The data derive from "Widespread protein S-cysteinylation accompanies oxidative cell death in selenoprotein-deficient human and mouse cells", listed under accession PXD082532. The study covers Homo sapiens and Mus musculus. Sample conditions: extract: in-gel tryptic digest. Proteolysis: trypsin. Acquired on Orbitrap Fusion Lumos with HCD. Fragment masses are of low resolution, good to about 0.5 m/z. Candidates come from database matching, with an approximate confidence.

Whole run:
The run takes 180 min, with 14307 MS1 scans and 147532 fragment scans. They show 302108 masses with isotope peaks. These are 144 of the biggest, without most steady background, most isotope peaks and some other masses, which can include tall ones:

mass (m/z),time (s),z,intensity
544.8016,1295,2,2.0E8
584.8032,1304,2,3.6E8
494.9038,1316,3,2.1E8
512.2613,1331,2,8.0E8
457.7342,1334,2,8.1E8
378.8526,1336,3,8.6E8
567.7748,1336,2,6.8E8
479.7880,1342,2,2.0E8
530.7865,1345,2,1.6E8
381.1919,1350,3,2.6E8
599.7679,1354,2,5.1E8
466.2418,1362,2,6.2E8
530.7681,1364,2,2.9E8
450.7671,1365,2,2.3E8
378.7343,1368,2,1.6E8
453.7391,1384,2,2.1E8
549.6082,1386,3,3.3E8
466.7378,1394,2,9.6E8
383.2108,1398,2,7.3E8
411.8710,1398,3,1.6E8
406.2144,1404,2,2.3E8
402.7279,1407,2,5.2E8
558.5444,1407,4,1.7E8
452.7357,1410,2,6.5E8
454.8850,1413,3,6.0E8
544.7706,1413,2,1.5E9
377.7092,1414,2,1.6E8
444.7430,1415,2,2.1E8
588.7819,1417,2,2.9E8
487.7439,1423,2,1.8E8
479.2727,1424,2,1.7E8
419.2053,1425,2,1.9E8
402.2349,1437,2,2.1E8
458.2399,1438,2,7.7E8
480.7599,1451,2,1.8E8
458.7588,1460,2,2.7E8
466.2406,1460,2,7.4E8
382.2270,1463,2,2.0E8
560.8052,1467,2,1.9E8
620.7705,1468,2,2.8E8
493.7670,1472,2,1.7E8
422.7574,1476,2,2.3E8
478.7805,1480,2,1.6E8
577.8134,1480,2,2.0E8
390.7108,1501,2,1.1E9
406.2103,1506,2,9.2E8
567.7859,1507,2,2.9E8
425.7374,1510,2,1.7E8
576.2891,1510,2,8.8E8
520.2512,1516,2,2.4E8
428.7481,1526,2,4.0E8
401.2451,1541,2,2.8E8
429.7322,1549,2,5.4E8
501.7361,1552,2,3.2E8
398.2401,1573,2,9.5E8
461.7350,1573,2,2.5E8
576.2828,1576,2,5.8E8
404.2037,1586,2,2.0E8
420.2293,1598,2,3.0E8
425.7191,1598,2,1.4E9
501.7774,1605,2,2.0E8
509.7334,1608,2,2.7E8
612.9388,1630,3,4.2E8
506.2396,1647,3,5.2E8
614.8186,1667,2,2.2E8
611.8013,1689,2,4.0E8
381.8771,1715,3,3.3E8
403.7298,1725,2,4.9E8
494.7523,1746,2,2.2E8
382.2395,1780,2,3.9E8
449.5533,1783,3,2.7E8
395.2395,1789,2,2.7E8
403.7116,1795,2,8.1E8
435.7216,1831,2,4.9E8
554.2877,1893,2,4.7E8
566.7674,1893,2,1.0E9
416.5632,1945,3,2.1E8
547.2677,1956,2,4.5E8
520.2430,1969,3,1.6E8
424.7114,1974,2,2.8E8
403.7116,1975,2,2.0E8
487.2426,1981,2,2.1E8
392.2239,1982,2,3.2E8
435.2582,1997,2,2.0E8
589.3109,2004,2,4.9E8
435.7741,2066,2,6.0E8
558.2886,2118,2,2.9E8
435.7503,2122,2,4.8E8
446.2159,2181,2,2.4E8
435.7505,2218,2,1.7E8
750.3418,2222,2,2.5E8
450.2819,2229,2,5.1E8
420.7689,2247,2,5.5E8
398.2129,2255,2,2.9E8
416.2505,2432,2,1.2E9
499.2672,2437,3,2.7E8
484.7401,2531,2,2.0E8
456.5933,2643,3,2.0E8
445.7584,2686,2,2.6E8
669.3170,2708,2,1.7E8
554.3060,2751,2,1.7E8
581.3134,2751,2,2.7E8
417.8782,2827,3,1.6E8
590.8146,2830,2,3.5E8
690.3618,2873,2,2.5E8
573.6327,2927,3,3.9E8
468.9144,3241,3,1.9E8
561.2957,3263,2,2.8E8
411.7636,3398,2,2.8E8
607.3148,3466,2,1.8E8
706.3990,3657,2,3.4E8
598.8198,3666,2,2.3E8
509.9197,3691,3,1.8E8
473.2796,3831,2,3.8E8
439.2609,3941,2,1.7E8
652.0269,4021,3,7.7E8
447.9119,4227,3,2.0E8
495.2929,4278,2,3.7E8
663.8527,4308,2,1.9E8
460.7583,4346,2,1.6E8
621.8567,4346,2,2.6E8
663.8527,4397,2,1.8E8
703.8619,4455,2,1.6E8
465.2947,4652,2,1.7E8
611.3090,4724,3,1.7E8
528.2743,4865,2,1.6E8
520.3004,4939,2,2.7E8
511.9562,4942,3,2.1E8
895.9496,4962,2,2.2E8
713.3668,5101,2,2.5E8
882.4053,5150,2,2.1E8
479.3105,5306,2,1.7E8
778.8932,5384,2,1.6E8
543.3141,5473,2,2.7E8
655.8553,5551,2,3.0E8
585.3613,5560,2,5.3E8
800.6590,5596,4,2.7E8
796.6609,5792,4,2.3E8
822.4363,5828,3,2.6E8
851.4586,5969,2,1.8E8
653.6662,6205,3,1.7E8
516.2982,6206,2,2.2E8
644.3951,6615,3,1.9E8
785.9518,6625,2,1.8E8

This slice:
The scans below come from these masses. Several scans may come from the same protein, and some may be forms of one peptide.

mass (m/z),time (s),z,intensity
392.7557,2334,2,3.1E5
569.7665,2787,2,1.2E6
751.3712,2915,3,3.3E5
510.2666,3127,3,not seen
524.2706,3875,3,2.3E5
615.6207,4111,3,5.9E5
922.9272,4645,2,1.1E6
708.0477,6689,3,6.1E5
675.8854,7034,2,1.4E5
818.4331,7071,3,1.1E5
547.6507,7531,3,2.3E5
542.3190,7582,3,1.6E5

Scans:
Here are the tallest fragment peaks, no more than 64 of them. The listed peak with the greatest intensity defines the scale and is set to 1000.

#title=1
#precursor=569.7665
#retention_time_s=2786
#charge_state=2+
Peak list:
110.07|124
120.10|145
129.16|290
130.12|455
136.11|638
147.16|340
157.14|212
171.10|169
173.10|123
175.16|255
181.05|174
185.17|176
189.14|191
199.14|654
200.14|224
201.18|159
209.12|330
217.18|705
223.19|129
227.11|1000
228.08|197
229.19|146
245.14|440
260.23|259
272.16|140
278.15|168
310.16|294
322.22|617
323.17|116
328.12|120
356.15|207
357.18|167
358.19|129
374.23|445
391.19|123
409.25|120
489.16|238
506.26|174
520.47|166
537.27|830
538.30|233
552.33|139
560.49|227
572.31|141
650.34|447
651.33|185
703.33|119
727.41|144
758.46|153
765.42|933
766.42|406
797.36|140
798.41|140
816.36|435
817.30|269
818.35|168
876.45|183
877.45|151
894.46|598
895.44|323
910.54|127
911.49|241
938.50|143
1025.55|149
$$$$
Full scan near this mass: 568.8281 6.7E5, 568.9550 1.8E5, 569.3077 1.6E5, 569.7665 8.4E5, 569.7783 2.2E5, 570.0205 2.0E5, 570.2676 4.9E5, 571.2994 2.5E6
Ions assigned: 147.16 (y1 +K), 260.23 (y2 +L), 374.23 (y3 +N), 537.27 (y4 +Y), 650.34 (y5 +I), 765.42 (y6 +D), 894.46 (y7 +E), 245.14 (b2 +[+42.0106]-DS), 489.16 (b4 +ED), 129.16 (y1-H2O), 876.45 (y7-H2O), 227.11 (b2-H2O), 356.15 (b3-H2O), 130.12 (a1), 217.18 (a2), 136.11 (imm. Y), 538.30 (y4 M+1), 651.33 (y5 M+1), 766.42 (y6 M+1), 895.44 (y7 M+1)
Best match: [+42.0106]-DSEDIYNLK (more likely than not, 80%)
Protein: Carboxymethylenebutenolidase homolog (CMBL, Q96DG6, Homo sapiens), if the peptide is right

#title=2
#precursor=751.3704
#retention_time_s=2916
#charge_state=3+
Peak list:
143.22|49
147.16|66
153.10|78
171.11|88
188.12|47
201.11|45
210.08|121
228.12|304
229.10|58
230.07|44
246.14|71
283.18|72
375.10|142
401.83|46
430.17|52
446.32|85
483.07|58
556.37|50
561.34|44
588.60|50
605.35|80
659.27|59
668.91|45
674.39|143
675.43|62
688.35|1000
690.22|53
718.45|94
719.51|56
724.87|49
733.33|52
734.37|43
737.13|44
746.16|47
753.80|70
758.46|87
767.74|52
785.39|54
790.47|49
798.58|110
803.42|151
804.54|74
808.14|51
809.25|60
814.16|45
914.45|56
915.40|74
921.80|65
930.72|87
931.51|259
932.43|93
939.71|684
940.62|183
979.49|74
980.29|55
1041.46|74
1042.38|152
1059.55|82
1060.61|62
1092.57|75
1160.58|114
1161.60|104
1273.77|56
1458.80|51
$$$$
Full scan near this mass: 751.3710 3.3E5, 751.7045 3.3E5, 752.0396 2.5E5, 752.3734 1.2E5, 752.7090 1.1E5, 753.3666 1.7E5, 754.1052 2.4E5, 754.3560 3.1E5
Ions assigned: 147.16 (y1 +K), 246.14 (y2 +V), 446.32 (y4 +TV), 561.34 (y5 +D), 674.39 (y6 +L), 803.42 (y7 +E), 931.51 (y8 +Q), 1059.55 (y9 +Q), 1160.58 (y10 +T), 1273.77 (y11 +I), 1458.80 (y13 +GQ), 798.58 (y14^2 +H), 939.71 (y17^2 +PGQ), 718.45 (y20^3 +AGM[+15.9949]), 171.11 (b2 +[+42.0106]-GA), 228.12 (b3 +G), 375.10 (b4 +M[+15.9949]), 979.49 (b10), 1092.57 (b11 +I), 785.39 (y7-H2O), 914.45 (y8-NH3), 930.72 (y17-H2O^2), 153.10 (b2-H2O), 210.08 (b3-H2O), 675.43 (y6 M+1), 804.54 (y7 M+1), 932.43 (y8 M+1), 980.29 (b10 M+1), 1060.61 (y9 M+1), 1161.60 (y10 M+1)
Best match: [+42.0106]-GAGM[+15.9949]PGQHGQITQQELDTVVK (highly likely, 85%)
Protein: Protein ERGIC-53 (LMAN1, P49257, Homo sapiens)

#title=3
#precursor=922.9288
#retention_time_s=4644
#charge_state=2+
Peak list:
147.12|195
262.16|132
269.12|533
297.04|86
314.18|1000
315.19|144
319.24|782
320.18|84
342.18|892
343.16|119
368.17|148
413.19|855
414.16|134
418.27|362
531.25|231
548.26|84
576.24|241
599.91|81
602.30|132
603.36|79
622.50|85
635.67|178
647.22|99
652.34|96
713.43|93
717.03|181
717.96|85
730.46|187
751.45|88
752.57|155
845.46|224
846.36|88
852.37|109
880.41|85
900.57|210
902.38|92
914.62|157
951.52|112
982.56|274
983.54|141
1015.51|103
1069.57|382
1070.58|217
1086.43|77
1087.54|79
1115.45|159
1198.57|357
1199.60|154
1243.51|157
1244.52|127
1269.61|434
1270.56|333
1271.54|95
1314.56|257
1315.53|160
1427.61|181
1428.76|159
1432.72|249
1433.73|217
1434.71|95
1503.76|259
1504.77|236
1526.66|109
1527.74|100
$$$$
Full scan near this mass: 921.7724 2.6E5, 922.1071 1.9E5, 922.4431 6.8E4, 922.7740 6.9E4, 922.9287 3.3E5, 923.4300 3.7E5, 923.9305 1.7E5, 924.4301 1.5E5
Ions assigned: 147.12 (y1 +K), 262.16 (y2 +D), 319.24 (y3 +G), 418.27 (y4 +V), 531.25 (y5 +L), 602.30 (y6 +A), 730.46 (y7 +Q), 845.46 (y8 +D), 982.56 (y9 +H), 1069.57 (y10 +S), 1198.57 (y11 +E), 599.91 (y11^2), 1269.61 (y12 +A), 1432.72 (y13 +Y), 717.03 (y13^2), 1503.76 (y14 +A), 752.57 (y14^2), 342.18 (b2 +C[+125.0477]I), 413.19 (b3 +A), 576.24 (b4 +Y), 647.22 (b5 +A), 1115.45 (b9), 1243.51 (b10 +Q), 622.50 (b10^2), 1314.56 (b11 +A), 1427.61 (b12 +L), 1526.66 (b13 +V), 713.43 (y7-NH3), 314.18 (a2), 548.26 (a4), 1087.54 (a9), 414.16 (b3 M+1), 846.36 (y8 M+1), 983.54 (y9 M+1), 1070.58 (y10 M+1), 1199.60 (y11 M+1), 1244.52 (b10 M+1), 1270.56 (y12 M+1), 1315.53 (b11 M+1), 1428.76 (b12 M+1), 1433.73 (y13 M+1), 1504.77 (y14 M+1), 1527.74 (b13 M+1)
Best match: C[+125.0477]IAYAESHDQALVGDK (almost certain, 99%)
Protein: 1,4-alpha-glucan-branching enzyme (GBE1, Q04446, Homo sapiens)

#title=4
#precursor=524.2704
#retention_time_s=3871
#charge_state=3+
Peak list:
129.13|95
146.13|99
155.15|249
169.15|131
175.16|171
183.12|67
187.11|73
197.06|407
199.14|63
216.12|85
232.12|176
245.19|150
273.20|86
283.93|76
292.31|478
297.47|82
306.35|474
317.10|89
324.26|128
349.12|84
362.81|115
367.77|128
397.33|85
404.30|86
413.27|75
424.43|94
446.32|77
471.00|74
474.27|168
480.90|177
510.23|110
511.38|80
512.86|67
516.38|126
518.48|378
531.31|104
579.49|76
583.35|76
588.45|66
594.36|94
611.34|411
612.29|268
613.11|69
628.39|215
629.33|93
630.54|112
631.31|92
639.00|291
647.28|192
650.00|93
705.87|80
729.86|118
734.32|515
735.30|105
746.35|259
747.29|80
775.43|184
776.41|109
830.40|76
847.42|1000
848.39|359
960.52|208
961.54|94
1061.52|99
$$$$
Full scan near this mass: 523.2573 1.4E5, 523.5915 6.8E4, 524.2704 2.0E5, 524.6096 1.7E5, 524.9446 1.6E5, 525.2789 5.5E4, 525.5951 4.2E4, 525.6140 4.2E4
Ions assigned: 175.16 (y1 +R), 516.38 (y4 +DLL), 631.31 (y5 +D), 746.35 (y6 +D), 847.42 (y7 +T), 424.43 (y7^2), 960.52 (y8 +L), 480.90 (y8^2), 199.14 (b1 +[+42.0106]-R), 474.27 (b3 +QF), 611.34 (b4 +H), 306.35 (b4^2), 362.81 (b5^2 +L), 413.27 (b6^2 +T), 471.00 (b7^2 +D), 830.40 (y7-NH3), 594.36 (b4-NH3), 404.30 (b6-H2O^2), 446.32 (a3), 583.35 (a4), 518.48 (precursor-H2O^3), 747.29 (y6 M+1), 848.39 (y7 M+1), 961.54 (y8 M+1)
Best match: [+42.0106]-RQFHLTDDDLLR (more likely than not, 80%)
Protein: 1,4-alpha-glucan-branching enzyme (GBE1, Q04446, Homo sapiens), if the peptide is right

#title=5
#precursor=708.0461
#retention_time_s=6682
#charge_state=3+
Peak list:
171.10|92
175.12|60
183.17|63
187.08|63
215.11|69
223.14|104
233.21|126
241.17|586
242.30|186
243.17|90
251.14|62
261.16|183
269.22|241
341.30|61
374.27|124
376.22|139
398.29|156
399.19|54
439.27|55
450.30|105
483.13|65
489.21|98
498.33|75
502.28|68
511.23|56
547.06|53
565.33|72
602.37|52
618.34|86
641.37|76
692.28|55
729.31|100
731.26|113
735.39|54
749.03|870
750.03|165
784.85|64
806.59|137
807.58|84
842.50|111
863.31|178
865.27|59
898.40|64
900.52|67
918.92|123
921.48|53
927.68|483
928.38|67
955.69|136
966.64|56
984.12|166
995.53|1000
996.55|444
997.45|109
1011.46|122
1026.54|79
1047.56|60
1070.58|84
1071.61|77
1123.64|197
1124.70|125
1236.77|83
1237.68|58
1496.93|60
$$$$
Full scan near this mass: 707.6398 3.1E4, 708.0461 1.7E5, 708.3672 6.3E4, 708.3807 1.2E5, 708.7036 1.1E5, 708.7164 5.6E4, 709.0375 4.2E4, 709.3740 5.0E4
Ions assigned: 175.12 (y1 +R), 450.30 (y3 +FQ), 565.33 (y4 +D), 735.39 (y6 +AV), 898.40 (y7 +Y), 995.53 (y8 +P), 498.33 (y8^2), 1123.64 (y9 +K), 1236.77 (y10 +L), 1496.93 (y12 +PY), 749.03 (y12^2), 806.59 (y13^2 +D), 863.31 (y14^2 +I), 927.68 (y15^2 +E), 984.12 (y16^2 +L), 269.22 (b2 +[+42.0106]-LL), 398.29 (b3 +E), 511.23 (b4 +I), 489.21 (y8-H2O^2), 251.14 (b2-H2O), 241.17 (a2), 399.19 (b3 M+1), 996.55 (y8 M+1), 1124.70 (y9 M+1), 1237.68 (y10 M+1)
Best match: [+42.0106]-LLEIDPYLKPYAVDFQR (highly likely, 85%)
Protein: 1,4-alpha-glucan-branching enzyme (GBE1, Q04446, Homo sapiens)

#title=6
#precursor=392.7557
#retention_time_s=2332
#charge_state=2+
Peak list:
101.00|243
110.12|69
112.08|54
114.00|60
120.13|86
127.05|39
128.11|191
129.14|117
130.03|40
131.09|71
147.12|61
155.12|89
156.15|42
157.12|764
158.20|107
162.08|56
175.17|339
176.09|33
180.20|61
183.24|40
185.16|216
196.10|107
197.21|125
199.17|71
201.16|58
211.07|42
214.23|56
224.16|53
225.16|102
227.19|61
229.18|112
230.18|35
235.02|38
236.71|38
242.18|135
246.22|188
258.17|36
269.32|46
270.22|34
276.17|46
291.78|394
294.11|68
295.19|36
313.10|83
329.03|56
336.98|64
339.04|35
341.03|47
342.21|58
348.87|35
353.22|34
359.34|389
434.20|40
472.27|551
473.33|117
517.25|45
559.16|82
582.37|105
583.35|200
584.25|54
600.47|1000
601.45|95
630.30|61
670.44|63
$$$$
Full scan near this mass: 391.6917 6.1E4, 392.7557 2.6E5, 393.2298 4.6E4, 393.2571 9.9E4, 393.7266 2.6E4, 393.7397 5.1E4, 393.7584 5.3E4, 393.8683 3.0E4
Ions assigned: 175.17 (y1 +R), 246.22 (y2 +A), 359.34 (y3 +I), 472.27 (y4 +L), 600.47 (y5 +Q), 185.16 (b2 +AI), 313.10 (b3 +Q), 229.18 (y2-NH3), 342.21 (y3-NH3), 157.12 (a2 or y1-H2O), 582.37 (y5-H2O or a6), 473.33 (y4 M+1), 601.45 (y5 M+1)
Best match: AIQLIAR (more likely than not, 80%); alternatively ALQIIAR (less likely, 15%)
Protein: Phosphoglucomutase-1 (PGM1, P36871, Homo sapiens) (or a close relative)

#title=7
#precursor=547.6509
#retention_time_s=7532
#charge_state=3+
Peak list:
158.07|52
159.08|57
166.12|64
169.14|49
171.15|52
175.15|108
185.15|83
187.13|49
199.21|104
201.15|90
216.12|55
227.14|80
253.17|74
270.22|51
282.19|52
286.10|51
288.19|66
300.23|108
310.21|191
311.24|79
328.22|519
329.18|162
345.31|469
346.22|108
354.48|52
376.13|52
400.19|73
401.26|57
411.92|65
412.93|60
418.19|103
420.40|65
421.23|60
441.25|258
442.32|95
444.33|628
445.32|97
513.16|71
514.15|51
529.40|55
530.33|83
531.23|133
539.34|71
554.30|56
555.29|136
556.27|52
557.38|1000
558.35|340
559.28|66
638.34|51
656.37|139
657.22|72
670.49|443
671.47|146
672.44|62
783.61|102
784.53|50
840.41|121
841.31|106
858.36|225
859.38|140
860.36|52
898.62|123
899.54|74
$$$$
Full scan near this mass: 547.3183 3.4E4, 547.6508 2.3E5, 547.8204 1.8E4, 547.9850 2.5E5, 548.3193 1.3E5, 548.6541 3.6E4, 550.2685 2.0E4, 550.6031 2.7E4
Ions assigned: 175.15 (y1 +R), 288.19 (y2 +L), 345.31 (y3 +G), 444.33 (y4 +V), 557.38 (y5 +L), 670.49 (y6 +I), 783.61 (y7 +I), 898.62 (y8 +D), 328.22 (b2 +[+42.0106]-VW), 441.25 (b3 +I), 555.29 (b4 +N), 656.37 (b5 +T), 858.36 (b7 +SD), 158.07 (y1-NH3), 270.22 (y2-H2O), 539.34 (y5-H2O), 310.21 (b2-H2O), 638.34 (b5-H2O), 840.41 (b7-H2O), 300.23 (a2), 159.08 (imm. W), 442.32 (b3 M+1), 445.32 (y4 M+1), 556.27 (b4 M+1), 558.35 (y5 M+1), 657.22 (b5 M+1), 671.47 (y6 M+1), 784.53 (y7 M+1), 859.38 (b7 M+1), 899.54 (y8 M+1)
Best match: [+42.0106]-VWINTSDIILVGLR (highly likely, 85%)
Protein: Eukaryotic translation initiation factor 1A, Y-chromosomal (EIF1AY, O14602, Homo sapiens) (or a close relative)

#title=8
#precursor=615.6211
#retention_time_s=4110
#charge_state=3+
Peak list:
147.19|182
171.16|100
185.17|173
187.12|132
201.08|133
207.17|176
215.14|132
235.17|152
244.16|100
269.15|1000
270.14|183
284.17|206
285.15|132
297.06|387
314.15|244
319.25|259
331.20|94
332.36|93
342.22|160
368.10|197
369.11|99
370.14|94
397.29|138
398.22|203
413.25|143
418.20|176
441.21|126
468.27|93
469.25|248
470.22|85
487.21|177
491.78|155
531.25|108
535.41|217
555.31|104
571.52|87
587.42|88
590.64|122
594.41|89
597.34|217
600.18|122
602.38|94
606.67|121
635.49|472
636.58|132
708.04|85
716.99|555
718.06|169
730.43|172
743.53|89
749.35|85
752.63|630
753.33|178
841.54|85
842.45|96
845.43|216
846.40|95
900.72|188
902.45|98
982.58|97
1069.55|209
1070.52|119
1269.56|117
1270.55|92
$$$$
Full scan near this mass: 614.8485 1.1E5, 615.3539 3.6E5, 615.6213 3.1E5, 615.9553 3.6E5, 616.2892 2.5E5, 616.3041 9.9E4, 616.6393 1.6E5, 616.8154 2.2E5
Same neutral mass as scan 3, in a different charge state, but 9 min earlier. The peaks in common include that scan's y6, y7, y8, y9, y10, y12, y13^2 and y14^2.
Ions assigned: 147.19 (y1 +K), 319.25 (y3 +GD), 418.20 (y4 +V), 531.25 (y5 +L), 602.38 (y6 +A), 730.43 (y7 +Q), 845.43 (y8 +D), 982.58 (y9 +H), 1069.55 (y10 +S), 535.41 (y10^2), 1269.56 (y12 +AE), 635.49 (y12^2), 716.99 (y13^2 +Y), 752.63 (y14^2 +A), 342.22 (b2 +C[+125.0477]I), 413.25 (b3 +A), 244.16 (y2-H2O), 708.04 (y13-H2O^2), 743.53 (y14-H2O^2), 201.08 (a1), 314.15 (a2), 491.78 (y9^2 or b8-H2O^2), 846.40 (y8 M+1), 1070.52 (y10 M+1), 1270.55 (y12 M+1)
Best match: C[+125.0477]IAYAESHDQALVGDK (almost certain, 99%)
Protein: 1,4-alpha-glucan-branching enzyme (GBE1, Q04446, Homo sapiens)

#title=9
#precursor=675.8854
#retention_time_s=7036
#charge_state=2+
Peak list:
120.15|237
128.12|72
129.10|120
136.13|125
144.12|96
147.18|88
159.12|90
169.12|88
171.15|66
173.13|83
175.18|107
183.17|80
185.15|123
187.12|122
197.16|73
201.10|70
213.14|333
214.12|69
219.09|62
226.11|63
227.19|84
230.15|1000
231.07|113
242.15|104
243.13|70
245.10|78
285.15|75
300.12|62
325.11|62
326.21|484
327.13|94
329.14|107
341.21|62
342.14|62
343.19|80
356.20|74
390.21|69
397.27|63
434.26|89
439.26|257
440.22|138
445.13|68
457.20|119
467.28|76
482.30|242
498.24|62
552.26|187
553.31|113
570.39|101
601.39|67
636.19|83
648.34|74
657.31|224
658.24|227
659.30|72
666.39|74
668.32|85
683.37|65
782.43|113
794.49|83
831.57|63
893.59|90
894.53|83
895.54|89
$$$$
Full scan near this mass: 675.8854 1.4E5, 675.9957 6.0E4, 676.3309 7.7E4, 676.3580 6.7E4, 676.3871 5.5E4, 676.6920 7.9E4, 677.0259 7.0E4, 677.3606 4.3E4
Ions assigned: 230.15 (y2 +PN), 343.19 (y3 +L), 213.14 (b2 +[+42.0106]-VA), 326.21 (b3 +L), 439.26 (b4 +I), 552.26 (b5 +L), 794.49 (b7 +QN), 893.59 (b8 +V), 325.11 (y3-H2O), 185.15 (a2)
Best match: [+42.0106]-VALILQNVDLPN (highly likely, 85%)
Protein: 1,4-alpha-glucan-branching enzyme (GBE1, Q04446, Homo sapiens)

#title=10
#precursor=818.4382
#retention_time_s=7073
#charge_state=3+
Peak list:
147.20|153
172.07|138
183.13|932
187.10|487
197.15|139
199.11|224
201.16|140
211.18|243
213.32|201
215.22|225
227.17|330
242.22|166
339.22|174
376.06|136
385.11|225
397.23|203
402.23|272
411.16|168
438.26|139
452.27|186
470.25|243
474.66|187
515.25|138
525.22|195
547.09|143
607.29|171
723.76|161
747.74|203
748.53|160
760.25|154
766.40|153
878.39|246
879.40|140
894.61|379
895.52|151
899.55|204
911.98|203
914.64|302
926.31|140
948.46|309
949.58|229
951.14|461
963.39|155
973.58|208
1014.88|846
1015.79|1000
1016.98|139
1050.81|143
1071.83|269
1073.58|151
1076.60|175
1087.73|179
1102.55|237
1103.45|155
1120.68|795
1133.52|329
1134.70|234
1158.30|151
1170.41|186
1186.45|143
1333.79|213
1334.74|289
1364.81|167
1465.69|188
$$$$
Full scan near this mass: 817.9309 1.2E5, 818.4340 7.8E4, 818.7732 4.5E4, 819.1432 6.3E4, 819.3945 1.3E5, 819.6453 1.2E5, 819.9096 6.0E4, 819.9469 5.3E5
Ions assigned: 147.20 (y1 +K), 183.13 (y3^2 +AF), 607.29 (y5 +IE), 948.46 (y8 +PED), 1076.60 (y9 +K), 1133.52 (y10 +G), 1333.79 (y12 +TV), 723.76 (y13^2 +I), 894.61 (y15^2 +IC[+125.0477]), 951.14 (y16^2 +I), 1014.88 (y18^2 +GA), 215.22 (b2 +DV), 1120.68 (b10), 197.15 (b2-H2O), 187.10 (a2), 1071.83 (y19^2 or b20-H2O^2), 949.58 (y8 M+1), 1134.70 (y10 M+1)
Best match: DVPIGAIIC[+125.0477]ITVGKPEDIEAFK (almost certain, 99%)
Protein: Dihydrolipoyllysine-residue acetyltransferase component of pyruvate dehydrogenase complex, mitochondrial (DLAT, P10515, Homo sapiens)

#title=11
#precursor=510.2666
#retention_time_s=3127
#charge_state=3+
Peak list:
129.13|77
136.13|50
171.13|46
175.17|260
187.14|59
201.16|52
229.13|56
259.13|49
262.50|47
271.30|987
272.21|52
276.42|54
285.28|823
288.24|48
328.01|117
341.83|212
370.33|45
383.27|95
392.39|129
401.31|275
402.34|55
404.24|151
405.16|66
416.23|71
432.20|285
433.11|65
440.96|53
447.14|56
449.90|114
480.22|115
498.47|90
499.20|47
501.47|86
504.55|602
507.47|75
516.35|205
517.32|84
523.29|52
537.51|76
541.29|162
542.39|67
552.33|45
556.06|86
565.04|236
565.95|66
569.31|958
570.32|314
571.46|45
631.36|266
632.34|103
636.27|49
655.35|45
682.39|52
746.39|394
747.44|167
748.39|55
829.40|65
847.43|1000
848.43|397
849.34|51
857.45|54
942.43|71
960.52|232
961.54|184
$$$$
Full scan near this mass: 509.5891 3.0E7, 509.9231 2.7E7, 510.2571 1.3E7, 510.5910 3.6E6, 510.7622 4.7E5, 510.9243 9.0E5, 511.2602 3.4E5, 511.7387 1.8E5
Ions assigned: 175.17 (y1 +R), 288.24 (y2 +L), 401.31 (y3 +L), 201.16 (y3^2), 516.35 (y4 +D), 631.36 (y5 +D), 746.39 (y6 +D), 847.43 (y7 +T), 960.52 (y8 +L), 432.20 (b3 +RQF), 569.31 (b4 +H), 682.39 (b5 +L), 341.83 (b5^2), 392.39 (b6^2 +T), 449.90 (b7^2 +D), 507.47 (b8^2 +D), 565.04 (b9^2 +D), 829.40 (y7-H2O), 552.33 (b4-NH3), 129.13 (a1), 404.24 (a3), 541.29 (a4), 285.28 (b2 or b4^2), 383.27 (y3-H2O or b6-H2O^2), 504.55 (precursor-H2O^3), 402.34 (y3 M+1), 433.11 (b3 M+1), 517.32 (y4 M+1), 570.32 (b4 M+1), 632.34 (y5 M+1), 747.44 (y6 M+1), 848.43 (y7 M+1)
Best match: RQFHLTDDDLLR (almost certain, 99%)
Protein: 1,4-alpha-glucan-branching enzyme (GBE1, Q04446, Homo sapiens)

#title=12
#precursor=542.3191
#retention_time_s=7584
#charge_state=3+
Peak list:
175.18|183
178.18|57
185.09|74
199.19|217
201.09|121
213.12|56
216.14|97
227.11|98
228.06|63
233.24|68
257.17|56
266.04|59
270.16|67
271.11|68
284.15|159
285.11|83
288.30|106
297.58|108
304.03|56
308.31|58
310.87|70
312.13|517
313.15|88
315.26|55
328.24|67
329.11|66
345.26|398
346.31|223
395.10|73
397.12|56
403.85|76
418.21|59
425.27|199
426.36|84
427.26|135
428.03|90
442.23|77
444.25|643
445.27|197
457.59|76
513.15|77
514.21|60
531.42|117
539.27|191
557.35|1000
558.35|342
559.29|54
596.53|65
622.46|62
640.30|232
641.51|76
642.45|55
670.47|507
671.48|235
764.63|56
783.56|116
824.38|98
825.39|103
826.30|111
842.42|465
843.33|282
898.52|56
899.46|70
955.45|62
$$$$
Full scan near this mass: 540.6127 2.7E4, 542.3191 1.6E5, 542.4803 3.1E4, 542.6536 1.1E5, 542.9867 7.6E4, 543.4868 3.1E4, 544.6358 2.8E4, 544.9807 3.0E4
Against scan 7, this peptide measures about 16.00 Da lighter. Recurring here: scan 7's y1, y2, y3, y4, y5, y6, y7 and y8. Moved by the same mass: that scan's b2 to 312.13, b3 to 425.27, b4 to 539.27, b5 to 640.30, b7 to 842.42.
Ions assigned: 175.18 (y1 +R), 288.30 (y2 +L), 345.26 (y3 +G), 444.25 (y4 +V), 557.35 (y5 +L), 670.47 (y6 +I), 783.56 (y7 +I), 898.52 (y8 +D), 312.13 (b2 +[+26.0157]-VW), 425.27 (b3 +I), 539.27 (b4 +N), 640.30 (b5 +T), 842.42 (b7 +SD), 955.45 (b8 +I), 328.24 (y3-NH3), 427.26 (y4-NH3), 824.38 (b7-H2O), 825.39 (b7-NH3), 284.15 (a2), 445.27 (y4 M+1), 558.35 (y5 M+1), 671.48 (y6 M+1), 843.33 (b7 M+1)
Best match: [+26.0157]-VWINTSDIILVGLR (highly likely, 90%)
Protein: Eukaryotic translation initiation factor 1A, Y-chromosomal (EIF1AY, O14602, Homo sapiens) (or a close relative)

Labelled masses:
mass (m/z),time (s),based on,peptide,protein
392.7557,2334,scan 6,AIQLIAR (I or L uncertain),PGM1 (or a close relative)
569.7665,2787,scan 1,[+42.0106]-DSEDIYNLK (uncertain),"CMBL, if the peptide is right"
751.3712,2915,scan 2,[+42.0106]-GAGM[+15.9949]PGQHGQITQQELDTVVK,LMAN1
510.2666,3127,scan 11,RQFHLTDDDLLR,GBE1
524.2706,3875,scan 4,[+42.0106]-RQFHLTDDDLLR (uncertain),"GBE1, if the peptide is right"
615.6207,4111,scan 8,C[+125.0477]IAYAESHDQALVGDK,GBE1
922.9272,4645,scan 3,C[+125.0477]IAYAESHDQALVGDK,GBE1
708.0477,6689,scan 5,[+42.0106]-LLEIDPYLKPYAVDFQR,GBE1
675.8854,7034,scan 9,[+42.0106]-VALILQNVDLPN,GBE1
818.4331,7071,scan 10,DVPIGAIIC[+125.0477]ITVGKPEDIEAFK,DLAT
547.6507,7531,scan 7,[+42.0106]-VWINTSDIILVGLR,EIF1AY (or a close relative)
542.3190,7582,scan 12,[+26.0157]-VWINTSDIILVGLR,EIF1AY (or a close relative)

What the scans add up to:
- Scans 3, 5, 8, 9 and 11: 4 peptides of 1,4-alpha-glucan-branching enzyme (GBE1, Q04446, Homo sapiens). These scans cover residues 31-47, 473-488, 565-576 and 691-702 of its 702 residues. Scan 4 may belong here too.